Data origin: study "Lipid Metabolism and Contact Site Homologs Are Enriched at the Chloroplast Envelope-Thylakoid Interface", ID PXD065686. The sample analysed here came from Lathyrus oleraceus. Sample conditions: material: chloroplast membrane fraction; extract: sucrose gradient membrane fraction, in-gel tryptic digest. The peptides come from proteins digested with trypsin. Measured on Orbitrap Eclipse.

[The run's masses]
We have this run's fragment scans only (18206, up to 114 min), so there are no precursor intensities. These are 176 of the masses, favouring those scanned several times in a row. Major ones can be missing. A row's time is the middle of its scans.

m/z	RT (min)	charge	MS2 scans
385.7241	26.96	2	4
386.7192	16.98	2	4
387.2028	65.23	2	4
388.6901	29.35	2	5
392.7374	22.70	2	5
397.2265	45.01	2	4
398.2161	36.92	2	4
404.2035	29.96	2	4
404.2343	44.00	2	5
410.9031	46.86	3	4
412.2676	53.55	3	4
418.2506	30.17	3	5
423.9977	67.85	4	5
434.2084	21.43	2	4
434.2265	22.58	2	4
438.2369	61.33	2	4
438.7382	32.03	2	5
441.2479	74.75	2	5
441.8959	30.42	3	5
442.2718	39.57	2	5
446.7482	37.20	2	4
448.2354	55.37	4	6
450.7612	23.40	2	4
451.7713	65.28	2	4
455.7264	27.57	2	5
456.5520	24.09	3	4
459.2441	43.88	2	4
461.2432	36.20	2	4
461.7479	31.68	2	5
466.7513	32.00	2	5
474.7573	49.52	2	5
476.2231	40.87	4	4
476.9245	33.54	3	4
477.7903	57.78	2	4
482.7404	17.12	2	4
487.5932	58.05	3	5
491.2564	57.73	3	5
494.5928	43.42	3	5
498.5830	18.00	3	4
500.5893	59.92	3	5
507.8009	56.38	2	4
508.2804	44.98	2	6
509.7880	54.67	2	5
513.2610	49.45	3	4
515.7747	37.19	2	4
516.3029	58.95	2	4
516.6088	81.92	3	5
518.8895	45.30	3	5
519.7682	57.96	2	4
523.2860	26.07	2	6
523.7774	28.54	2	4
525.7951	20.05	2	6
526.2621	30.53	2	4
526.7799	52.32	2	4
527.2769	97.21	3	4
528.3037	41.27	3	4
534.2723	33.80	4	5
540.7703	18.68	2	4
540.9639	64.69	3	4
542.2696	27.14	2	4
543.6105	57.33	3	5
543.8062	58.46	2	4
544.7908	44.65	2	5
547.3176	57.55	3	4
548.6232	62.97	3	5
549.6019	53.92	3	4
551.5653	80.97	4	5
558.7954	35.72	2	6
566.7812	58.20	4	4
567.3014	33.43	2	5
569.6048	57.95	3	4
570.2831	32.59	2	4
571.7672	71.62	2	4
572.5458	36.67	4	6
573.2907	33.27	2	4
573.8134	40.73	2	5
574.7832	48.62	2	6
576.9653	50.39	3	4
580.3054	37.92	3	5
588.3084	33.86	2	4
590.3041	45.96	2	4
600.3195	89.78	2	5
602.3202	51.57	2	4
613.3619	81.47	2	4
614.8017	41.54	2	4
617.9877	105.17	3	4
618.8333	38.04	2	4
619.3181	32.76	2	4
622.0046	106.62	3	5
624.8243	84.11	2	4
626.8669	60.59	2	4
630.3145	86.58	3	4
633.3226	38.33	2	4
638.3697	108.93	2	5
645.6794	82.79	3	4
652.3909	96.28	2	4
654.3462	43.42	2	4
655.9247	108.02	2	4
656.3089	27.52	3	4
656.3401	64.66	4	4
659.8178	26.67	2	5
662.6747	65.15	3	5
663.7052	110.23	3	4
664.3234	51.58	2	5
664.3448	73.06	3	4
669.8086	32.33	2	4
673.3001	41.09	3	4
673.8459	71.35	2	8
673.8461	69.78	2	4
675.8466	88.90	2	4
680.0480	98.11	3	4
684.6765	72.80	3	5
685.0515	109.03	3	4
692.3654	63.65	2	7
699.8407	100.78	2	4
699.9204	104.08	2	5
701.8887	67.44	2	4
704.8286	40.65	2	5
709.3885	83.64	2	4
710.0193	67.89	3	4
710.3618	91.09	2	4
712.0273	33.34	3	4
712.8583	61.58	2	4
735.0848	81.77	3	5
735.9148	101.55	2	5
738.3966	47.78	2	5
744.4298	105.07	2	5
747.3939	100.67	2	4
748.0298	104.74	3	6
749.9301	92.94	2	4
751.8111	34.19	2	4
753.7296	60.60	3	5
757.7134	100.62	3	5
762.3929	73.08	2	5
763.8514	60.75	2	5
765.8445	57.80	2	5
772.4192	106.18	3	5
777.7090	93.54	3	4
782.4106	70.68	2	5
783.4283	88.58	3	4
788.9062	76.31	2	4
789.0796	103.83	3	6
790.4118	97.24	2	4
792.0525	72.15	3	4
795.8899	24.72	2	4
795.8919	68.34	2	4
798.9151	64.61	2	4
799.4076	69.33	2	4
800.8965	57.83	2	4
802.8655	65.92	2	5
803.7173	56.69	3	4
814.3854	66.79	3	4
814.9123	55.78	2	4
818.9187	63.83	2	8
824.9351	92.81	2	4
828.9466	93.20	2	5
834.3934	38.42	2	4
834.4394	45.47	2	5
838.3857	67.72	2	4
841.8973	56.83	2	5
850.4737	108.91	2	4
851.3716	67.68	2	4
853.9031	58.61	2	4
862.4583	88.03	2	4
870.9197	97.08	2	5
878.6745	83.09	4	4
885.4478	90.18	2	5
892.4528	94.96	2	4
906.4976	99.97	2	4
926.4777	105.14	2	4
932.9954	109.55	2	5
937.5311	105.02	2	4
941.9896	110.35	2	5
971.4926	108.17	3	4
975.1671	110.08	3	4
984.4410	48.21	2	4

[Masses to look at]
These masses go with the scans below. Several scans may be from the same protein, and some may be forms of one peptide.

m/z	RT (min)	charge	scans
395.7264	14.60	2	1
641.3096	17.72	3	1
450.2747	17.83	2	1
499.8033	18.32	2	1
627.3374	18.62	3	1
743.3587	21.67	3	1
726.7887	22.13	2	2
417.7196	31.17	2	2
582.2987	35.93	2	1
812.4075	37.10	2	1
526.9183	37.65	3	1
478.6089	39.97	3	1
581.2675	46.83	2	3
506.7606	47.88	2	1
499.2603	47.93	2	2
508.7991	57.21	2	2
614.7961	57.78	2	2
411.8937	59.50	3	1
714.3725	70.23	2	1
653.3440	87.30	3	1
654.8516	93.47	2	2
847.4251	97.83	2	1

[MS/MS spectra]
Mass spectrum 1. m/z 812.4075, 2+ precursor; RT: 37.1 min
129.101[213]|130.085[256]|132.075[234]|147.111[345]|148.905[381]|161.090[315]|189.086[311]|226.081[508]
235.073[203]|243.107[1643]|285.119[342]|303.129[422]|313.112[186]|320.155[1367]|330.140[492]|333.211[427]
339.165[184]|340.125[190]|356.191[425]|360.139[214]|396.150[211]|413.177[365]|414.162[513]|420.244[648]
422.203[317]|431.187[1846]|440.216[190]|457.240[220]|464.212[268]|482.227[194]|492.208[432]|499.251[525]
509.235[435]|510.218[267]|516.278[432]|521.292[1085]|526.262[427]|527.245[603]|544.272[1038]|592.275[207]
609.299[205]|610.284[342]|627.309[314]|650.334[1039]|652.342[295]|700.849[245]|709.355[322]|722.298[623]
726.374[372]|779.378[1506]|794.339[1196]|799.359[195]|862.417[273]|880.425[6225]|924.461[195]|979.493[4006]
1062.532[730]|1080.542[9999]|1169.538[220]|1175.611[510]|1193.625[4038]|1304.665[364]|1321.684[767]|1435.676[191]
Potential peptides:
#1 TSNQLTVTEETSSVK (0.99)
Protein: NusG-like N-terminal domain-containing protein (KIW84_076627, A0A9D5A1E2)
Annotated peaks: 147.11 y1+, 333.21 y3+, 420.24 y4+, 521.29 y5+, 650.33 y6+, 779.38 y7+, 880.43 y8+, 979.49 y9+, 1080.54 y10+, 1193.63 y11+, 1321.68 y12+, 189.09 b2+, 303.13 b3+, 431.19 b4+, 544.27 b5+, 129.10 y1-H2O+, 130.09 y1-NH3+, 862.42 y8-H2O+, 1062.53 y10-H2O+, 1175.61 y11-H2O+, 1304.67 y12-NH3+, 652.34 y12-H2O++, 709.36 y13-H2O++, 285.12 b3-H2O+, 413.18 b4-H2O+, 414.16 b4-NH3+, 526.26 b5-H2O+, 527.25 b5-NH3+, 627.31 b6-H2O+, 726.37 b7-H2O+, 161.09 a2+, 516.28 a5+, 243.11 int NQ, 330.14 int SNQ, 356.19 int NQL, 360.14 int TEE, 457.24 int NQLT

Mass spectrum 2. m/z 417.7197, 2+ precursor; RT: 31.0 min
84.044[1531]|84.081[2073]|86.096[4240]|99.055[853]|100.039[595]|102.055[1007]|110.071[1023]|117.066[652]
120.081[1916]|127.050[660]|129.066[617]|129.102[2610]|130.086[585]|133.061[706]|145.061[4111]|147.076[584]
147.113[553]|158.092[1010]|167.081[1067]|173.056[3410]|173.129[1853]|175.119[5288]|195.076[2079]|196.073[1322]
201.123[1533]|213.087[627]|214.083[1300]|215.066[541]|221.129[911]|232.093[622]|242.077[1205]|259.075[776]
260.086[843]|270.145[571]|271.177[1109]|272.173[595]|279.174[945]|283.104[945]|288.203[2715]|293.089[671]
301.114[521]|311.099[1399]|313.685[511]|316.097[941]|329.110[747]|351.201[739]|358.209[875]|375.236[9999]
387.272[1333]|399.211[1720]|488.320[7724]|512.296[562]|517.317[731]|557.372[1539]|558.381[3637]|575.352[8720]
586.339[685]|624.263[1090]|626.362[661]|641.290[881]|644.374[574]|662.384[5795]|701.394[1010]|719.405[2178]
Potential peptides:
#1 DGSSLSIR (0.99)
Protein: DPH-type MB domain-containing protein (KIW84_074001, A0A9D4VSY7)
Annotated peaks: 175.12 y1+, 288.20 y2+, 375.24 y3+, 488.32 y4+, 575.35 y5+, 662.38 y6+, 719.41 y7+, 173.06 b2+, 260.09 b3+, 158.09 y1-NH3+, 271.18 y2-NH3+, 358.21 y3-NH3+, 279.17 y5-H2O++, 644.37 y6-H2O+, 701.39 y7-H2O+, 351.20 y7-H2O++, 242.08 b3-H2O+, 329.11 b4-H2O+, 145.06 a2+, 232.09 a3+, 173.13 int SL-CO, 201.12 int SL, 86.10 L/I immonium

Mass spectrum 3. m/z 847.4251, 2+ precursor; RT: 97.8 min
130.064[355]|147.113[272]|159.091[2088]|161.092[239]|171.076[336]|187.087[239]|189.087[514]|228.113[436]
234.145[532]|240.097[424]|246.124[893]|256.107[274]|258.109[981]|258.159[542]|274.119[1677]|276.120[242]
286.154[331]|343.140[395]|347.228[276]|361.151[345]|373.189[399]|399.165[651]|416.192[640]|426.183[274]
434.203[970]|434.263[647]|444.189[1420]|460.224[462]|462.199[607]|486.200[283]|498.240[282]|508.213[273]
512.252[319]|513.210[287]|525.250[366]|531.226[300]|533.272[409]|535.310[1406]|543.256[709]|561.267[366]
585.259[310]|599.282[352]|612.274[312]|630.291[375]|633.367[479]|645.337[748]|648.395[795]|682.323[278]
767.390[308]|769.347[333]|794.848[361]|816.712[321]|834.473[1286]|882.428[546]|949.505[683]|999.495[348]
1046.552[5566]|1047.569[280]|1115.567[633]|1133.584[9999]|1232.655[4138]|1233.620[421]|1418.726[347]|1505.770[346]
Potential peptides:
#1 TSSWVSPDWLTSLSK (0.99)
Protein: Carotene epsilon-monooxygenase, chloroplastic (KIW84_062084, A0A9D5A5C6)
Annotated peaks: 147.11 y1+, 234.15 y2+, 347.23 y3+, 434.26 y4+, 535.31 y5+, 648.40 y6+, 834.47 y7+, 949.51 y8+, 1046.55 y9+, 1133.58 y10+, 1232.66 y11+, 1418.73 y12+, 1505.77 y13+, 189.09 b2+, 276.12 b3+, 462.20 b4+, 561.27 b5+, 1115.57 y10-H2O+, 171.08 b2-H2O+, 258.11 b3-H2O+, 444.19 b4-H2O+, 543.26 b5-H2O+, 630.29 b6-H2O+, 161.09 a2+, 434.20 a4+, 533.27 a5+, 246.12 int SW-CO, 256.11 int SW-H2O, 258.16 int WV-CO, 274.12 int SW, 286.15 int WV, 343.14 int SSW-H2O, 361.15 int SSW, 373.19 int SWV, 399.17 int PDW, 486.20 int SPDW, 512.25 int PDWL, 159.09 W immonium

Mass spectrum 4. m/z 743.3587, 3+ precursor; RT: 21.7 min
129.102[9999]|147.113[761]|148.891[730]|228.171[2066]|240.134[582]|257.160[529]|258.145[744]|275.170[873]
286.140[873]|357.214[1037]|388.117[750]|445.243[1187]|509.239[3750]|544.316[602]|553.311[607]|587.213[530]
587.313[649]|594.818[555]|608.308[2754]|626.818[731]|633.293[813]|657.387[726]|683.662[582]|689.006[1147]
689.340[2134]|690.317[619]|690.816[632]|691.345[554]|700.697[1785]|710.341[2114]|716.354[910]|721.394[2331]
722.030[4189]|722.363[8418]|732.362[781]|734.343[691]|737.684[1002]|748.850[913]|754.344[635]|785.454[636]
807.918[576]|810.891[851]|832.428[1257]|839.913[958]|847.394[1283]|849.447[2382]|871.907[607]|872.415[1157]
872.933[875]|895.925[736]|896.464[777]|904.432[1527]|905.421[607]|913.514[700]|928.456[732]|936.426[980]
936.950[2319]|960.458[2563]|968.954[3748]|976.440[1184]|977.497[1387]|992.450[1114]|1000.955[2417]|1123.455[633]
Potential peptides: no confident match

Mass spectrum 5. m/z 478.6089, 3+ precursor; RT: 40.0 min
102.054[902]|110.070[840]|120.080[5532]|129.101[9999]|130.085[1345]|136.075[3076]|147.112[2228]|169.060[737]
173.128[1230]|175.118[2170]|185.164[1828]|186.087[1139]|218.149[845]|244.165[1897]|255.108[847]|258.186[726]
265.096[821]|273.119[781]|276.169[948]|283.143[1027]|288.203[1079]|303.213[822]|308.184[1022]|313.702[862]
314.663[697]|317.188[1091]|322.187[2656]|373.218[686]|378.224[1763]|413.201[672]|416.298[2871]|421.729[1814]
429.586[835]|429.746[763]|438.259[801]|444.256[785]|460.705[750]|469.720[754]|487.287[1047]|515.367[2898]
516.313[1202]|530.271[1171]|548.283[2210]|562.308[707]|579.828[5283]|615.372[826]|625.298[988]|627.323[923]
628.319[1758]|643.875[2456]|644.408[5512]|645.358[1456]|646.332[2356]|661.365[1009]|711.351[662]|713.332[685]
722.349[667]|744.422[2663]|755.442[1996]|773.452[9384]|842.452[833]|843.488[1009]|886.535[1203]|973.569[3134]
Potential peptides:
#1 FKGQSIEEVLRK (0.99)
Protein: Uncharacterized protein (KIW84_061211, A0A9D5A426)
Annotated peaks: 147.11 y1+, 303.21 y2+, 416.30 y3+, 515.37 y4+, 258.19 y4++, 644.41 y5+, 773.45 y6+, 886.54 y7+, 973.57 y8+, 487.29 y8++, 579.83 y10++, 643.88 y11++, 429.59 y11+++, 276.17 b2+, 548.28 b5+, 661.37 b6+, 129.10 y1-H2O+, 130.09 y1-NH3+, 313.70 y5-H2O++, 755.44 y6-H2O+, 378.22 y6-H2O++, 530.27 b5-H2O+, 186.09 int GQ, 255.11 int GQS-H2O, 273.12 int GQS, 102.05 E immonium, 120.08 F immonium

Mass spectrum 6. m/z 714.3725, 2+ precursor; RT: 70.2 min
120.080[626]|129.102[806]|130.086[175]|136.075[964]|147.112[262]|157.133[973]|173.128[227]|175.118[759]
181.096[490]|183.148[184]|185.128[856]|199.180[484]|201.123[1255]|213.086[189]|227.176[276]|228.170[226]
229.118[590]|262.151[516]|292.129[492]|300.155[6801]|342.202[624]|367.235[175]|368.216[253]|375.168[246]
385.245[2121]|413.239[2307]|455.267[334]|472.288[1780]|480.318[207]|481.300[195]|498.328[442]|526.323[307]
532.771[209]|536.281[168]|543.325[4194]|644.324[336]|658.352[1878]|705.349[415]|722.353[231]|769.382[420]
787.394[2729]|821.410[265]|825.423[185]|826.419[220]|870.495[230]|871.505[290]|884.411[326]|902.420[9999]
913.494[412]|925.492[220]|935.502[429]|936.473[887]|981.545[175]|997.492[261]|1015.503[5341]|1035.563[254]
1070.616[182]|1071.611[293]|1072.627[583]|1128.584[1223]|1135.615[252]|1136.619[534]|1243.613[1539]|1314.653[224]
Potential peptides:
#1 LADLIDEDAPISR (0.99)
Protein: 4-(cytidine 5'-diphospho)-2-C-methyl-D-erythritol kinase (KIW84_055507, A0A9D4WX03)
Annotated peaks: 175.12 y1+, 262.15 y2+, 472.29 y4+, 543.33 y5+, 658.35 y6+, 787.39 y7+, 902.42 y8+, 1015.50 y9+, 1128.58 y10+, 1243.61 y11+, 1314.65 y12+, 185.13 b2+, 300.16 b3+, 413.24 b4+, 526.32 b5+, 769.38 y7-H2O+, 884.41 y8-H2O+, 997.49 y9-H2O+, 157.13 a2+, 385.25 a4+, 498.33 a5+, 173.13 int IS-CO, 199.18 int LI-CO, 201.12 int IS, 227.18 int LI, 229.12 int DL, 342.20 int DLI

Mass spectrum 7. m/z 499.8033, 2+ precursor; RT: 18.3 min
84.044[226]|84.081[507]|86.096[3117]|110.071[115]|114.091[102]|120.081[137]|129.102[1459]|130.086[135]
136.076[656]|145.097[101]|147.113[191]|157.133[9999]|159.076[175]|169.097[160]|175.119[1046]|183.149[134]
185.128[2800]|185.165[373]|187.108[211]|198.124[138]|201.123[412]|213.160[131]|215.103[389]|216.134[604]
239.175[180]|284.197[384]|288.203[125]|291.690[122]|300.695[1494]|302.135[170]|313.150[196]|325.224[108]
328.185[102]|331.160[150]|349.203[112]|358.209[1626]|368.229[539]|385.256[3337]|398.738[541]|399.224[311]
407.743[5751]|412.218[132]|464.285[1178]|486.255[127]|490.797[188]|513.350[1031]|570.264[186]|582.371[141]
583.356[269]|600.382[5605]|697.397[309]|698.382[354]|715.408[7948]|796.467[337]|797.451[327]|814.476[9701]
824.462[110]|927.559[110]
Potential peptides:
#1 AIVDSKPIR (0.99)
Protein: NusG-like N-terminal domain-containing protein (KIW84_076627, A0A9D5A1E2)
Annotated peaks: 175.12 y1+, 288.20 y2+, 385.26 y3+, 513.35 y4+, 600.38 y5+, 300.70 y5++, 715.41 y6+, 358.21 y6++, 814.48 y7+, 407.74 y7++, 927.56 y8+, 464.29 y8++, 185.13 b2+, 284.20 b3+, 399.22 b4+, 486.26 b5+, 368.23 y3-NH3+, 582.37 y5-H2O+, 583.36 y5-NH3+, 291.69 y5-H2O++, 697.40 y6-H2O+, 698.38 y6-NH3+, 349.20 y6-H2O++, 796.47 y7-H2O+, 797.45 y7-NH3+, 398.74 y7-H2O++, 157.13 a2+, 490.80 prec-H2O++, 185.17 int IV-CO, 187.11 int VD-CO, 198.12 int SK-H2O, 213.16 int IV, 215.10 int VD, 216.13 int SK, 302.14 int VDS, 313.15 int DSK-H2O, 328.19 int IVD, 331.16 int DSK, 84.08 K-NH3 immonium, 86.10 L/I immonium

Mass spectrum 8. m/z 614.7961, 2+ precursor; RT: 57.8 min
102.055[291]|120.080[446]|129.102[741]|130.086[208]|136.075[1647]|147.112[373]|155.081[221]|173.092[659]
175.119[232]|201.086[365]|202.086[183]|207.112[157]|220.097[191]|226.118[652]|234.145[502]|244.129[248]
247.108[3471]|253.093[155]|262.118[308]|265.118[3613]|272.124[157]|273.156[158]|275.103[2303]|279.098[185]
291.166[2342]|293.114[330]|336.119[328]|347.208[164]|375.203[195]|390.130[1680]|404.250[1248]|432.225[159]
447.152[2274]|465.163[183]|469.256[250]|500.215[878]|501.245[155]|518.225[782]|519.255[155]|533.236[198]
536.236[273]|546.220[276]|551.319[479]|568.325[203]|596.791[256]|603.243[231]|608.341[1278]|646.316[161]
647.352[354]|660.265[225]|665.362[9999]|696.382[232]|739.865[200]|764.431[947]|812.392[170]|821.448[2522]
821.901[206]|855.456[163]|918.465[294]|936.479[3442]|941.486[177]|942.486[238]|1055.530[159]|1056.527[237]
Potential peptides:
#1 EYDGVGGFIGSK (0.99)
Protein: NusG-like N-terminal domain-containing protein (KIW84_076627, A0A9D5A1E2)
Annotated peaks: 147.11 y1+, 234.15 y2+, 291.17 y3+, 404.25 y4+, 551.32 y5+, 608.34 y6+, 665.36 y7+, 764.43 y8+, 821.45 y9+, 936.48 y10+, 293.11 b2+, 465.16 b4+, 129.10 y1-H2O+, 130.09 y1-NH3+, 273.16 y3-H2O+, 647.35 y7-H2O+, 918.47 y10-H2O+, 275.10 b2-H2O+, 390.13 b3-H2O+, 447.15 b4-H2O+, 546.22 b5-H2O+, 603.24 b6-H2O+, 660.27 b7-H2O+, 102.06 a1+, 265.12 a2+, 262.12 int GGF, 272.12 int DGV, 279.10 int YD, 336.12 int YDG, 375.20 int GGFI, 120.08 F immonium, 136.08 Y immonium
Probably co-isolated: AEYAVDHNSGTGAVFFR, 3+, precursor 614.29. Ions: 175.12 y1+, 201.09 b2+, 469.26 y3+, 568.33 y4+, 696.38 y6+, 941.49 y9+, 1055.53 y10+

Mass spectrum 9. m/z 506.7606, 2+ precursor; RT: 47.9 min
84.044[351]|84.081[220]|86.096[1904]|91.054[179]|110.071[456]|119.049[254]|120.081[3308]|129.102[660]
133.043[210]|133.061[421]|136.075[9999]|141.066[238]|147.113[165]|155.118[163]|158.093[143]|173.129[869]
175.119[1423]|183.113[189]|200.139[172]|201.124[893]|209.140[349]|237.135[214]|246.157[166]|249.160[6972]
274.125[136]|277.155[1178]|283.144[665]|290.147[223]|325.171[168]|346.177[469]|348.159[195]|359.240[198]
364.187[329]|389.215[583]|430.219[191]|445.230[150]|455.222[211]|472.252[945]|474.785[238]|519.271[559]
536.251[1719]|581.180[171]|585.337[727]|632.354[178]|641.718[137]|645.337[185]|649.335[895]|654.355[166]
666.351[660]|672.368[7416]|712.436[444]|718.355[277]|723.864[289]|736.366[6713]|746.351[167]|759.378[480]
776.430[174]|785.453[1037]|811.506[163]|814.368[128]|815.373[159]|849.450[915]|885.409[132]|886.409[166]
Potential peptides:
#1 YLSIM[Oxidation]VDR (0.99)
Protein: Carotene epsilon-monooxygenase, chloroplastic (KIW84_062084, A0A9D5A5C6)
Annotated peaks: 175.12 y1+, 290.15 y2+, 389.22 y3+, 536.25 y4+, 649.34 y5+, 325.17 y5++, 736.37 y6+, 849.45 y7+, 277.16 b2+, 364.19 b3+, 158.09 y1-NH3+, 472.25 y4-CH4SO+, 585.34 y5-CH4SO+, 672.37 y6-CH4SO+, 718.36 y6-H2O+, 785.45 y7-CH4SO+, 346.18 b3-H2O+, 249.16 a2+, 173.13 int LS-CO, 183.11 int LS-H2O, 201.12 int LS, 348.16 int SIM[Oxidation], 86.10 L/I immonium, 136.08 Y immonium

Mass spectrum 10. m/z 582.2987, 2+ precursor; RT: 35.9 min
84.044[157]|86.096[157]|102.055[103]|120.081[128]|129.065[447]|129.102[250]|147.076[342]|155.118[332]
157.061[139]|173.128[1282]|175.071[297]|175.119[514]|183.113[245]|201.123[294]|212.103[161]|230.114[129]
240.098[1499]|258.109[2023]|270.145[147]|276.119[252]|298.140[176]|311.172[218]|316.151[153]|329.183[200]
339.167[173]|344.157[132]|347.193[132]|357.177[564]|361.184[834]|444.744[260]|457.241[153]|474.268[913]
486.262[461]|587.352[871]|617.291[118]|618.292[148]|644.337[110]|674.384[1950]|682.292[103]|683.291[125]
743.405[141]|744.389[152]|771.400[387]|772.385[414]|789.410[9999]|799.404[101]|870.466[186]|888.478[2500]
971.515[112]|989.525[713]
Potential peptides:
#1 SSARNTRSER (0.45)
Protein: Uncharacterized protein (KIW84_066209, A0A9D4WHE9), if the peptide is right
Annotated peaks: 175.12 y1+, 989.53 y8+, 175.07 b2+, 617.29 b6+, 744.39 y6-H2O+, 971.52 y8-H2O+, 486.26 y8-H2O++, 157.06 b2-H2O+, 147.08 a2+, 84.04 E-H2O immonium, 102.06 E immonium

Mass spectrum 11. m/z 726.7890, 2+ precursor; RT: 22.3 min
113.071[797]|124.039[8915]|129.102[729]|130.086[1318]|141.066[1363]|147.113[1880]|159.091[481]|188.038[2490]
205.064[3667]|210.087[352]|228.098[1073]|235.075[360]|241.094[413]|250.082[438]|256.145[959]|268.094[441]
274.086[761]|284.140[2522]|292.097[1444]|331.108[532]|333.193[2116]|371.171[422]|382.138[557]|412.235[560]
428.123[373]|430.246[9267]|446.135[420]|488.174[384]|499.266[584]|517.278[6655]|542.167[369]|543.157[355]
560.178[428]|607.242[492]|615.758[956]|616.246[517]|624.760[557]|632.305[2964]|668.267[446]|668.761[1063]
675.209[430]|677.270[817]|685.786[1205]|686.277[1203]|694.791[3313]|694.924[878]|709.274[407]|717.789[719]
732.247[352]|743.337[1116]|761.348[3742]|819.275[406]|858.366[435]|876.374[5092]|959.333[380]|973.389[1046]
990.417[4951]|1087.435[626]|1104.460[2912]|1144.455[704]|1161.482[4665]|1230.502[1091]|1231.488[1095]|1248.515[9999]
Potential peptides:
#1 GM[Oxidation]SGNNDEDSPWK (0.99)
Protein: Uncharacterized protein (KIW84_061211, A0A9D5A426)
Annotated peaks: 147.11 y1+, 333.19 y2+, 430.25 y3+, 517.28 y4+, 632.31 y5+, 761.35 y6+, 876.37 y7+, 990.42 y8+, 1104.46 y9+, 1161.48 y10+, 1248.52 y11+, 624.76 y11++, 205.06 b2+, 292.10 b3+, 129.10 y1-H2O+, 130.09 y1-NH3+, 412.24 y3-H2O+, 499.27 y4-H2O+, 743.34 y6-H2O+, 858.37 y7-H2O+, 973.39 y8-NH3+, 1087.44 y9-NH3+, 1144.46 y10-NH3+, 1230.50 y11-H2O+, 1231.49 y11-NH3+, 615.76 y11-H2O++, 616.25 y11-NH3++, 141.07 b2-CH4SO+, 228.10 b3-CH4SO+, 274.09 b3-H2O+, 331.11 b4-H2O+, 446.14 b5-NH3+, 560.18 b6-NH3+, 675.21 b7-NH3+, 959.33 b10-CH4SO+, 694.79 prec-CH4SO++, 717.79 prec-H2O++, 235.08 int M[Oxidation]S, 256.15 int PW-CO, 284.14 int PW, 371.17 int SPW, 159.09 W immonium

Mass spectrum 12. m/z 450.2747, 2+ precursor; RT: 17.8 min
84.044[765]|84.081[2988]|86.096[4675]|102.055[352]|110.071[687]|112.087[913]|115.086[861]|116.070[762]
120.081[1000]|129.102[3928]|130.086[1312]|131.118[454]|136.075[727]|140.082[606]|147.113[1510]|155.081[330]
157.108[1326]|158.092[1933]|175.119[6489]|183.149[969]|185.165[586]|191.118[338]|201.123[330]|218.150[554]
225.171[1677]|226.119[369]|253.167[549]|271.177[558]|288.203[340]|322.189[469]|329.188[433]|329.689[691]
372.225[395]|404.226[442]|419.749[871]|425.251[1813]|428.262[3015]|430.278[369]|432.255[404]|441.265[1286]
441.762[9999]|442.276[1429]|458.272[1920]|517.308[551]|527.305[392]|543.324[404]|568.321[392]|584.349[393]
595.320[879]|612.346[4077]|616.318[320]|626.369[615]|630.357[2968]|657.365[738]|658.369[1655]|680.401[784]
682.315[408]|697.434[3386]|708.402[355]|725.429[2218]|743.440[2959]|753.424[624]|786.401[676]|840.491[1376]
Potential peptides:
#1 RISTPGLR (0.99)
Protein: Small ribosomal subunit protein uS8c (rps8, D5MAM5)
Annotated peaks: 175.12 y1+, 288.20 y2+, 442.28 y4+, 543.32 y5+, 630.36 y6+, 743.44 y7+, 372.23 y7++, 458.27 b4+, 612.35 b6+, 725.43 b7+, 157.11 y1-H2O+, 158.09 y1-NH3+, 271.18 y2-NH3+, 425.25 y4-NH3+, 253.17 b2-NH3+, 595.32 b6-NH3+, 708.40 b7-NH3+, 430.28 a4+, 584.35 a6+, 697.43 a7+, 441.27 prec-H2O++, 441.76 prec-NH3++, 155.08 int PG, 201.12 int IS, 86.10 L/I immonium, 112.09 R-NH3 immonium

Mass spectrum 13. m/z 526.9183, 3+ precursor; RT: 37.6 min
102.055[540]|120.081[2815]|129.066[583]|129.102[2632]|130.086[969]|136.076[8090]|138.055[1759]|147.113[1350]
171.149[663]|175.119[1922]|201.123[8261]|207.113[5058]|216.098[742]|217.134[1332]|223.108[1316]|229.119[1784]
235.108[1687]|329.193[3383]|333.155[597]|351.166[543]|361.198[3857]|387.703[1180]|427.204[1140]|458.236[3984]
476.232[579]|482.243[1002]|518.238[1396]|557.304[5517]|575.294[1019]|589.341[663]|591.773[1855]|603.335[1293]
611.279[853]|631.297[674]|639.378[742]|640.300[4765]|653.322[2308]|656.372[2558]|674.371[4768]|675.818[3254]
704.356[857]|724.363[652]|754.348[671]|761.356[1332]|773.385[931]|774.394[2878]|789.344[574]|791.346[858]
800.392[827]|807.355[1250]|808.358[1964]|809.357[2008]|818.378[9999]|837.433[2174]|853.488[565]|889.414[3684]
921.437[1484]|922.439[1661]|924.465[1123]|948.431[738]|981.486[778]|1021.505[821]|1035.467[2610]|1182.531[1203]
Potential peptides:
#1 DIAPFSEDDKNATR (0.99)
Protein: Cellulose synthase-like protein H1 (KIW84_075467, A0A9D4VV08)
Annotated peaks: 175.12 y1+, 589.34 y5+, 704.36 y6+, 948.43 y8+, 1035.47 y9+, 518.24 y9++, 1182.53 y10+, 591.77 y10++, 640.30 y11++, 427.20 y11+++, 675.82 y12++, 229.12 b2+, 631.30 b6+, 329.19 y3-H2O+, 201.12 a2+, 102.06 E immonium, 120.08 F immonium
Probably co-isolated: AGSYADELVK, 2+, precursor 526.77. Ions: 129.07 b2+, 147.11 y1+, 216.10 b3+, 603.34 y5+, 674.37 y6+, 807.36 b8+, 837.43 y7+, 924.47 y8+, 981.49 y9+

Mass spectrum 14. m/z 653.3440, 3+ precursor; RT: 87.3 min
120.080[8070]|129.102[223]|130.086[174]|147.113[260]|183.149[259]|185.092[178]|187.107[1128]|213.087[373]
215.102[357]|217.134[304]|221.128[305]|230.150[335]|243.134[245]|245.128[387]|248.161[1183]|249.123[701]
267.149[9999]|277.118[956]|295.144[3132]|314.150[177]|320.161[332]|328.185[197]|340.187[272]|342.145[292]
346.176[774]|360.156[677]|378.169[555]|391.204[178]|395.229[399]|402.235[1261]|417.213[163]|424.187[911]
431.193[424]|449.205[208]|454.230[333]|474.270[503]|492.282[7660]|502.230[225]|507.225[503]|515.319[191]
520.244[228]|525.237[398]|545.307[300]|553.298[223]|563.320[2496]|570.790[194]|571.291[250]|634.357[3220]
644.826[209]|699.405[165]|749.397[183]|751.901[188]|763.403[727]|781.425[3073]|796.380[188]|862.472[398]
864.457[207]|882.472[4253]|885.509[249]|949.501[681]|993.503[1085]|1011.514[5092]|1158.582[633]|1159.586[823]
Potential peptides:
#1 DVIEPLENVSVTM[Oxidation]IPTGK (0.90)
Protein: PsbP C-terminal domain-containing protein (KIW84_035609, A0A9D4Y203)
Annotated peaks: 147.11 y1+, 402.24 y4+, 515.32 y5+, 763.40 y7+, 862.47 y8+, 949.50 y9+, 215.10 b2+, 328.19 b3+, 129.10 y1-H2O+, 130.09 y1-NH3+, 699.41 y7-CH4SO+, 885.51 y9-CH4SO+, 187.11 a2+
Probably co-isolated: FFETFAAPFTK, 2+, precursor 653.33. Ions: 248.16 y2+, 295.14 b2+, 395.23 y3+, 424.19 b3+, 492.28 y4+, 525.24 b4+, 563.32 y5+, 634.36 y6+, 781.43 y7+, 882.47 y8+, 1011.51 y9+, 1158.58 y10+

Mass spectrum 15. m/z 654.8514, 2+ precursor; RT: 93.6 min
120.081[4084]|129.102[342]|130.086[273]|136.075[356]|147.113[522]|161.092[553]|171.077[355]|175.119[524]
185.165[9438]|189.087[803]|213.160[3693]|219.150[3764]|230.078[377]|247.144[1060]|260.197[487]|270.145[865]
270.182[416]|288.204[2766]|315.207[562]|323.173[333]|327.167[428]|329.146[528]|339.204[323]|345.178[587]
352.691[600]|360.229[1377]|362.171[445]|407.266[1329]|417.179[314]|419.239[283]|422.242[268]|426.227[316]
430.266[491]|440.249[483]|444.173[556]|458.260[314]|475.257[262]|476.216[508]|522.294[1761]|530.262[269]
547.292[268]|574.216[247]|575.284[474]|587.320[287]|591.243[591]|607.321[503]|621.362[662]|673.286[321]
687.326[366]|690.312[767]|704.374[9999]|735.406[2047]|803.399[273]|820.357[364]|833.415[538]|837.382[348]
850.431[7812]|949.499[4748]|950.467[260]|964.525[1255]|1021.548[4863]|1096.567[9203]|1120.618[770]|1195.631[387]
Potential peptides:
#1 TSVGLFPGFDLR (0.99)
Protein: DUF7781 domain-containing protein (KIW84_040646, A0A9D5AQ22)
Annotated peaks: 175.12 y1+, 288.20 y2+, 607.32 y5+, 704.37 y6+, 352.69 y6++, 426.23 y7++, 964.53 y8+, 1021.55 y9+, 1120.62 y10+, 189.09 b2+, 345.18 b4+, 458.26 b5+, 171.08 b2-H2O+, 270.15 b3-H2O+, 327.17 b4-H2O+, 440.25 b5-H2O+, 587.32 b6-H2O+, 161.09 a2+, 430.27 a5+, 270.18 int VGL, 417.18 int PGFD, 530.26 int PGFDL, 120.08 F immonium

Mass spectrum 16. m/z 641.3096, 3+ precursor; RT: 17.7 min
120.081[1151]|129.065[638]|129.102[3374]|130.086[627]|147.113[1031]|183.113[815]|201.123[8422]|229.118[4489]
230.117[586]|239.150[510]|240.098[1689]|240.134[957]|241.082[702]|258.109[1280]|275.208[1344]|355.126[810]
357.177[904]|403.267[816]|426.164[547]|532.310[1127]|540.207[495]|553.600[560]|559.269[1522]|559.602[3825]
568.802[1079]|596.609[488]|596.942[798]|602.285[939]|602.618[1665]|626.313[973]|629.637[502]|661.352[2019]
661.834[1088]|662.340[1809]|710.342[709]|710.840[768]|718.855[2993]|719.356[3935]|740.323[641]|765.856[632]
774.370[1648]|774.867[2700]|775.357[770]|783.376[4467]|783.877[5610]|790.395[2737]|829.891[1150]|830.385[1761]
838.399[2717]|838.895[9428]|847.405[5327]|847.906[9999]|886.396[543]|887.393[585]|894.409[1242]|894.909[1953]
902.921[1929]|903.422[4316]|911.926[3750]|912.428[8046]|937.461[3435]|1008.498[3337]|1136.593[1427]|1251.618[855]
Potential peptides:
#1 VEQENADKAFEEEQKK (0.99)
Protein: NusG-like N-terminal domain-containing protein (KIW84_076627, A0A9D5A1E2)
Annotated peaks: 147.11 y1+, 275.21 y2+, 403.27 y3+, 532.31 y4+, 661.35 y5+, 790.40 y6+, 937.46 y7+, 1008.50 y8+, 1136.59 y9+, 568.80 y9++, 1251.62 y10+, 626.31 y10++, 661.83 y11++, 718.86 y12++, 783.38 y13++, 847.41 y14++, 911.93 y15++, 229.12 b2+, 357.18 b3+, 129.10 y1-H2O+, 130.09 y1-NH3+, 710.34 y12-NH3++, 774.37 y13-H2O++, 774.87 y13-NH3++, 838.40 y14-H2O++, 838.90 y14-NH3++, 902.92 y15-H2O++, 903.42 y15-NH3++, 201.12 a2+, 240.10 int EQ-H2O, 258.11 int EQ, 120.08 F immonium, 710.84 y12-NH3++ isotope, 719.36 y12++ isotope, 783.88 y13++ isotope, 847.91 y14++ isotope, 912.43 y15++ isotope

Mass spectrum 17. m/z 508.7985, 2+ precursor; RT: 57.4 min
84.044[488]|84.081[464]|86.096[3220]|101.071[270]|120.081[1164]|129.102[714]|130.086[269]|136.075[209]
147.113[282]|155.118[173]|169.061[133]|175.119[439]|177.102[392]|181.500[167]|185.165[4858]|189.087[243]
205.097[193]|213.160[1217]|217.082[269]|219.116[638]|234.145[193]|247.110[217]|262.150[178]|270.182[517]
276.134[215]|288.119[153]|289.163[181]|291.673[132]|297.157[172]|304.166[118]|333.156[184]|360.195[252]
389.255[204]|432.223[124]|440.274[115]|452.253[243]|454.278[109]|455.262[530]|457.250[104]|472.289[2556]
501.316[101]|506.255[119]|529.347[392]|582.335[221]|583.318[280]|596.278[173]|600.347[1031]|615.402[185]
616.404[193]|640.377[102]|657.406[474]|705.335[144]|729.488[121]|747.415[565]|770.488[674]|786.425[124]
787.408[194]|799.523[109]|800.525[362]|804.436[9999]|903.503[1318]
Potential peptides:
#1 IVGFQPLSR (0.99)
Protein: Uncharacterized protein (KIW84_015369, A0A9D5BQC6)
Annotated peaks: 175.12 y1+, 262.15 y2+, 472.29 y4+, 600.35 y5+, 747.42 y6+, 804.44 y7+, 903.50 y8+, 452.25 y8++, 213.16 b2+, 270.18 b3+, 454.28 y4-H2O+, 455.26 y4-NH3+, 582.34 y5-H2O+, 583.32 y5-NH3+, 291.67 y5-H2O++, 786.43 y7-H2O+, 787.41 y7-NH3+, 185.17 a2+, 177.10 int GF-CO, 205.10 int GF, 276.13 int FQ, 304.17 int VGF, 333.16 int GFQ, 432.22 int VGFQ, 84.04 Q-NH3 immonium, 86.10 L/I immonium, 101.07 Q immonium, 120.08 F immonium
Probably co-isolated: M[Oxidation]VLQGILAR, 2+, precursor 508.80. Ions: 247.11 b2+, 360.20 b3+, 529.35 y5+, 657.41 y6+, 770.49 y7+

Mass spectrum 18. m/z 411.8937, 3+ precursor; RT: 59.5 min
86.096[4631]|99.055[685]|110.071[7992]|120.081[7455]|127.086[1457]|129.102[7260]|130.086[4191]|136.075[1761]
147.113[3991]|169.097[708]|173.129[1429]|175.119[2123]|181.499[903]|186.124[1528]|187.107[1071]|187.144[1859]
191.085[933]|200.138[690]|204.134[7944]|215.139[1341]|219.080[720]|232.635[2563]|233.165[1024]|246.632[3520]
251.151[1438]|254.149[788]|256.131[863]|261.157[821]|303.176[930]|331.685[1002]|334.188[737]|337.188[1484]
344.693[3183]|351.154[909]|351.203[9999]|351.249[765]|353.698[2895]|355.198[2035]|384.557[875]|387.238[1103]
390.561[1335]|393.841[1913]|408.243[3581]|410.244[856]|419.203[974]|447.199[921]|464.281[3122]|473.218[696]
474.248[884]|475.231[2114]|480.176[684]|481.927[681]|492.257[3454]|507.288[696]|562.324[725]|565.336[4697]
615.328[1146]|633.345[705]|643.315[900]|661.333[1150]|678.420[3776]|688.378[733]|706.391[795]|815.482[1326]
Potential peptides:
#1 M[Oxidation]ATVHLTIFGK (0.99)
Protein: NusG-like N-terminal domain-containing protein (KIW84_076627, A0A9D5A1E2)
Annotated peaks: 147.11 y1+, 204.13 y2+, 351.20 y3+, 565.34 y5+, 678.42 y6+, 815.48 y7+, 408.24 y7++, 219.08 b2+, 129.10 y1-H2O+, 130.09 y1-NH3+, 186.12 y2-H2O+, 187.11 y2-NH3+, 256.13 b3-CH4SO+, 355.20 b4-CH4SO+, 492.26 b5-CH4SO+, 706.39 b7-CH4SO+, 191.09 a2+, 390.56 prec-CH4SO+++, 187.14 int LT-CO, 215.14 int LT, 251.15 int HL, 86.10 L/I immonium, 110.07 H immonium, 120.08 F immonium

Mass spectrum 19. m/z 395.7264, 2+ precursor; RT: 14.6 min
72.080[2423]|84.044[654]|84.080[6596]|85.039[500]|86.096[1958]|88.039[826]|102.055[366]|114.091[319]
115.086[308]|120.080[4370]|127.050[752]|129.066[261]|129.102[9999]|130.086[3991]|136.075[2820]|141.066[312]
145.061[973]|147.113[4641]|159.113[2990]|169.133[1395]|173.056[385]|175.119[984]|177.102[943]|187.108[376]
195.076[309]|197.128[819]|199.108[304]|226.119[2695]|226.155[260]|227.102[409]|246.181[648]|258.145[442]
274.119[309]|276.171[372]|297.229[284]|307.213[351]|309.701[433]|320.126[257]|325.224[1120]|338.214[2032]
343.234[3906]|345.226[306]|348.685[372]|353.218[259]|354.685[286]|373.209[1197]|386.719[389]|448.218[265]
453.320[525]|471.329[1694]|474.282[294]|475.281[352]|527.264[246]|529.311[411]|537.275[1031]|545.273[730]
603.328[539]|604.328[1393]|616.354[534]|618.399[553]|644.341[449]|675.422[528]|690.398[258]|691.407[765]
Potential peptides:
#1 DGFKPVK (0.99)
Protein: Uncharacterized protein (KIW84_015369, A0A9D5BQC6)
Annotated peaks: 147.11 y1+, 246.18 y2+, 343.23 y3+, 471.33 y4+, 618.40 y5+, 309.70 y5++, 675.42 y6+, 338.21 y6++, 173.06 b2+, 320.13 b3+, 448.22 b4+, 545.27 b5+, 644.34 b6+, 129.10 y1-H2O+, 130.09 y1-NH3+, 325.22 y3-H2O+, 453.32 y4-H2O+, 527.26 b5-H2O+, 88.04 a1+, 145.06 a2+, 386.72 prec-H2O++, 72.08 V immonium, 84.08 K-NH3 immonium, 120.08 F immonium

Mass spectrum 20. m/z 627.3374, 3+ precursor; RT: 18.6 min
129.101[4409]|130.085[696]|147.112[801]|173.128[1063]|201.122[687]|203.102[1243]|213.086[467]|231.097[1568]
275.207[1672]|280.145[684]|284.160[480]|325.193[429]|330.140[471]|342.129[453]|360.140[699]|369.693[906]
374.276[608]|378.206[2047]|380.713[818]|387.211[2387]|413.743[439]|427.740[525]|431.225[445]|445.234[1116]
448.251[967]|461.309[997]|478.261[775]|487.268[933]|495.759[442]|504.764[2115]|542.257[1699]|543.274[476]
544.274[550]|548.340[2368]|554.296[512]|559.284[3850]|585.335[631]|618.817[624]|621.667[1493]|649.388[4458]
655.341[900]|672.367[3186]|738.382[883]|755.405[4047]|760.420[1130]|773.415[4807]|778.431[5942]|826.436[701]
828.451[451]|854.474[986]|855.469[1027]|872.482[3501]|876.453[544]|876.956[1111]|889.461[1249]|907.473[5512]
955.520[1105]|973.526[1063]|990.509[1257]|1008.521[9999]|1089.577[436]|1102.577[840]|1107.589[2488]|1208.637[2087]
Potential peptides:
#1 KTSNQLTVTEETSSVKK (0.99)
Protein: NusG-like N-terminal domain-containing protein (KIW84_076627, A0A9D5A1E2)
Annotated peaks: 147.11 y1+, 275.21 y2+, 374.28 y3+, 461.31 y4+, 548.34 y5+, 649.39 y6+, 778.43 y7+, 907.47 y8+, 1008.52 y9+, 504.76 y9++, 1107.59 y10+, 554.30 y10++, 1208.64 y11+, 876.45 y16++, 431.23 b4+, 559.28 b5+, 280.15 b5++, 672.37 b6+, 773.42 b7+, 387.21 b7++, 872.48 b8+, 973.53 b9+, 487.27 b9++, 1102.58 b10+, 129.10 y1-H2O+, 130.09 y1-NH3+, 760.42 y7-H2O+, 380.71 y7-H2O++, 889.46 y8-H2O+, 445.23 y8-H2O++, 990.51 y9-H2O+, 495.76 y9-H2O++, 1089.58 y10-H2O+, 542.26 b5-NH3+, 655.34 b6-NH3+, 755.41 b7-H2O+, 378.21 b7-H2O++, 854.47 b8-H2O+, 427.74 b8-H2O++, 955.52 b9-H2O+, 478.26 b9-H2O++, 543.27 b10-NH3++, 621.67 prec-NH3+++, 173.13 int TV-CO, 201.12 int TV, 203.10 int TE-CO, 213.09 int TE-H2O, 231.10 int TE, 330.14 int SNQ, 342.13 int TEE-H2O, 360.14 int TEE, 876.96 y16++ isotope

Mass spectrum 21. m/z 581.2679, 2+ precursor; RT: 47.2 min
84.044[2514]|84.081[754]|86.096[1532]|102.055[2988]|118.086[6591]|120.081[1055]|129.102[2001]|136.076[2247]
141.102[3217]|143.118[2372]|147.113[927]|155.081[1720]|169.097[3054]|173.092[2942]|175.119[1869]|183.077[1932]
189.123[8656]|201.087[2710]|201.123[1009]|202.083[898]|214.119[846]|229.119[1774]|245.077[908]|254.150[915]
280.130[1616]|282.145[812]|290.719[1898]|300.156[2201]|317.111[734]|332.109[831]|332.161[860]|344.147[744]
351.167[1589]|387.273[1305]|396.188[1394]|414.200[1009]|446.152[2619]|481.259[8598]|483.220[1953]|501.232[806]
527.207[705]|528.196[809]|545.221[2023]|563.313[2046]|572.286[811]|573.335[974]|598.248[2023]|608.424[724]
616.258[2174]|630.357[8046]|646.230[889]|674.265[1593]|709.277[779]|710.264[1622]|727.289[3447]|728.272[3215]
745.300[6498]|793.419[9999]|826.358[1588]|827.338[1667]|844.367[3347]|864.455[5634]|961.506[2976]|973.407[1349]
Potential peptides:
#1 EAVNSDEVEAV (0.99)
Protein: a variant or close relative of glyceraldehyde-3-phosphate dehydrogenase (NADP(+)) (phosphorylating) (KIW84_050286, A0A9D4WKT7)
Annotated peaks: 118.09 y1+, 189.12 y2+, 201.09 b2+, 300.16 b3+, 414.20 b4+, 501.23 b5+, 616.26 b6+, 745.30 b7+, 844.37 b8+, 973.41 b9+, 183.08 b2-H2O+, 282.15 b3-H2O+, 396.19 b4-H2O+, 483.22 b5-H2O+, 598.25 b6-H2O+, 727.29 b7-H2O+, 728.27 b7-NH3+, 826.36 b8-H2O+, 827.34 b8-NH3+, 102.06 a1+, 173.09 a2+, 317.11 int NSD, 332.11 int SDE, 344.15 int DEV, 446.15 int NSDE, 84.04 E-H2O immonium

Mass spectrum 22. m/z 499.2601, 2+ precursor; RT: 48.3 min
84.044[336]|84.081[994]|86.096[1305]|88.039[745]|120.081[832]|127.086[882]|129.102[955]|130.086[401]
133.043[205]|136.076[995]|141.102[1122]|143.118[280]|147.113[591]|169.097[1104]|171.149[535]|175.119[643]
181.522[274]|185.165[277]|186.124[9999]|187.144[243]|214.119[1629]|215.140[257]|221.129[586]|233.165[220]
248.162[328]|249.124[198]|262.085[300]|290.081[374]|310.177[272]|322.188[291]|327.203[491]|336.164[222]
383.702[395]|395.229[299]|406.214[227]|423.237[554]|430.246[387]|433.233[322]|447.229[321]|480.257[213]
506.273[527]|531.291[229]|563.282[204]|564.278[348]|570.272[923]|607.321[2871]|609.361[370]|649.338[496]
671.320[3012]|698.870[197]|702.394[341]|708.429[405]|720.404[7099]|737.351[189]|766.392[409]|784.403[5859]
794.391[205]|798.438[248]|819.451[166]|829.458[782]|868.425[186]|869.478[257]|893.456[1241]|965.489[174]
Potential peptides:
#1 NVLTM[Oxidation]TFR (0.99)
Protein: Uncharacterized protein (KIW84_015369, A0A9D5BQC6)
Annotated peaks: 175.12 y1+, 322.19 y2+, 423.24 y3+, 570.27 y4+, 671.32 y5+, 336.16 y5++, 784.40 y6+, 214.12 b2+, 327.20 b3+, 506.27 y4-CH4SO+, 607.32 y5-CH4SO+, 720.40 y6-CH4SO+, 766.39 y6-H2O+, 383.70 y6-H2O++, 433.23 y7-H2O++, 310.18 b3-NH3+, 186.12 a2+, 187.14 int LT-CO, 215.14 int LT, 221.13 int TF-CO, 249.12 int TF, 86.10 L/I immonium, 120.08 F immonium

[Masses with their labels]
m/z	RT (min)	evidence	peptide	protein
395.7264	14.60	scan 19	DGFKPVK	Uncharacterized protein (A0A9D5BQC6)
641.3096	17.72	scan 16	VEQENADKAFEEEQKK	NusG-like N-terminal domain-containing protein (A0A9D5A1E2)
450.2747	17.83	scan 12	RISTPGLR	rps8
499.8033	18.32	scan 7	AIVDSKPIR	NusG-like N-terminal domain-containing protein (A0A9D5A1E2)
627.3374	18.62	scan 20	KTSNQLTVTEETSSVKK	NusG-like N-terminal domain-containing protein (A0A9D5A1E2)
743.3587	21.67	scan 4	unassigned	-
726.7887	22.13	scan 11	GM[Oxidation]SGNNDEDSPWK	Uncharacterized protein (A0A9D5A426)
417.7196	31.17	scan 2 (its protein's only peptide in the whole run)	DGSSLSIR	DPH-type MB domain-containing protein (A0A9D4VSY7) (rests on one peptide)
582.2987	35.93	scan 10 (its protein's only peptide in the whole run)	SSARNTRSER (only a guess)	Uncharacterized protein (A0A9D4WHE9), if the peptide is right (rests on one peptide)
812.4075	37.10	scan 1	TSNQLTVTEETSSVK	NusG-like N-terminal domain-containing protein (A0A9D5A1E2)
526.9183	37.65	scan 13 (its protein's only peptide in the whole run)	DIAPFSEDDKNATR	Cellulose synthase-like protein H1 (A0A9D4VV08) (rests on one peptide)
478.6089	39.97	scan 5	FKGQSIEEVLRK	Uncharacterized protein (A0A9D5A426)
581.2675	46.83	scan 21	EAVNSDEVEAV	a variant or close relative of glyceraldehyde-3-phosphate dehydrogenase (NADP(+)) (phosphorylating) (A0A9D4WKT7)
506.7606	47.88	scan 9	YLSIM[Oxidation]VDR	Carotene epsilon-monooxygenase, chloroplastic (A0A9D5A5C6)
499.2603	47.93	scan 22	NVLTM[Oxidation]TFR	Uncharacterized protein (A0A9D5BQC6)
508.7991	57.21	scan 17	IVGFQPLSR	Uncharacterized protein (A0A9D5BQC6)
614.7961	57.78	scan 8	EYDGVGGFIGSK	NusG-like N-terminal domain-containing protein (A0A9D5A1E2)
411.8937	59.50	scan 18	M[Oxidation]ATVHLTIFGK	NusG-like N-terminal domain-containing protein (A0A9D5A1E2)
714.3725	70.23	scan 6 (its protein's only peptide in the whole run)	LADLIDEDAPISR	4-(cytidine 5'-diphospho)-2-C-methyl-D-erythritol kinase (A0A9D4WX03) (rests on one peptide)
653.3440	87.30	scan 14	DVIEPLENVSVTM[Oxidation]IPTGK	PsbP C-terminal domain-containing protein (A0A9D4Y203)
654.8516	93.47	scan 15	TSVGLFPGFDLR	DUF7781 domain-containing protein (A0A9D5AQ22)
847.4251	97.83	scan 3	TSSWVSPDWLTSLSK	Carotene epsilon-monooxygenase, chloroplastic (A0A9D5A5C6)

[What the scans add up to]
- Scans 1, 7, 8, 16, 18 and 20: 6 peptides of NusG-like N-terminal domain-containing protein (KIW84_076627, A0A9D5A1E2). These scans cover residues 177-188, 216-231, 250-258, 262-278 and 311-321 of its 337 residues.
- Scans 3 and 9: 2 peptides of Carotene epsilon-monooxygenase, chloroplastic (KIW84_062084, A0A9D5A5C6). These scans cover residues 52-66 and 178-185 of its 418 residues.
- Scans 5 and 11: 2 peptides of Uncharacterized protein (KIW84_061211, A0A9D5A426). These scans cover residues 124-136 and 145-156 of its 297 residues.
- Scans 17, 19 and 22: 3 peptides of Uncharacterized protein (KIW84_015369, A0A9D5BQC6). These scans cover residues 168-175, 295-301 and 546-554 of its 614 residues.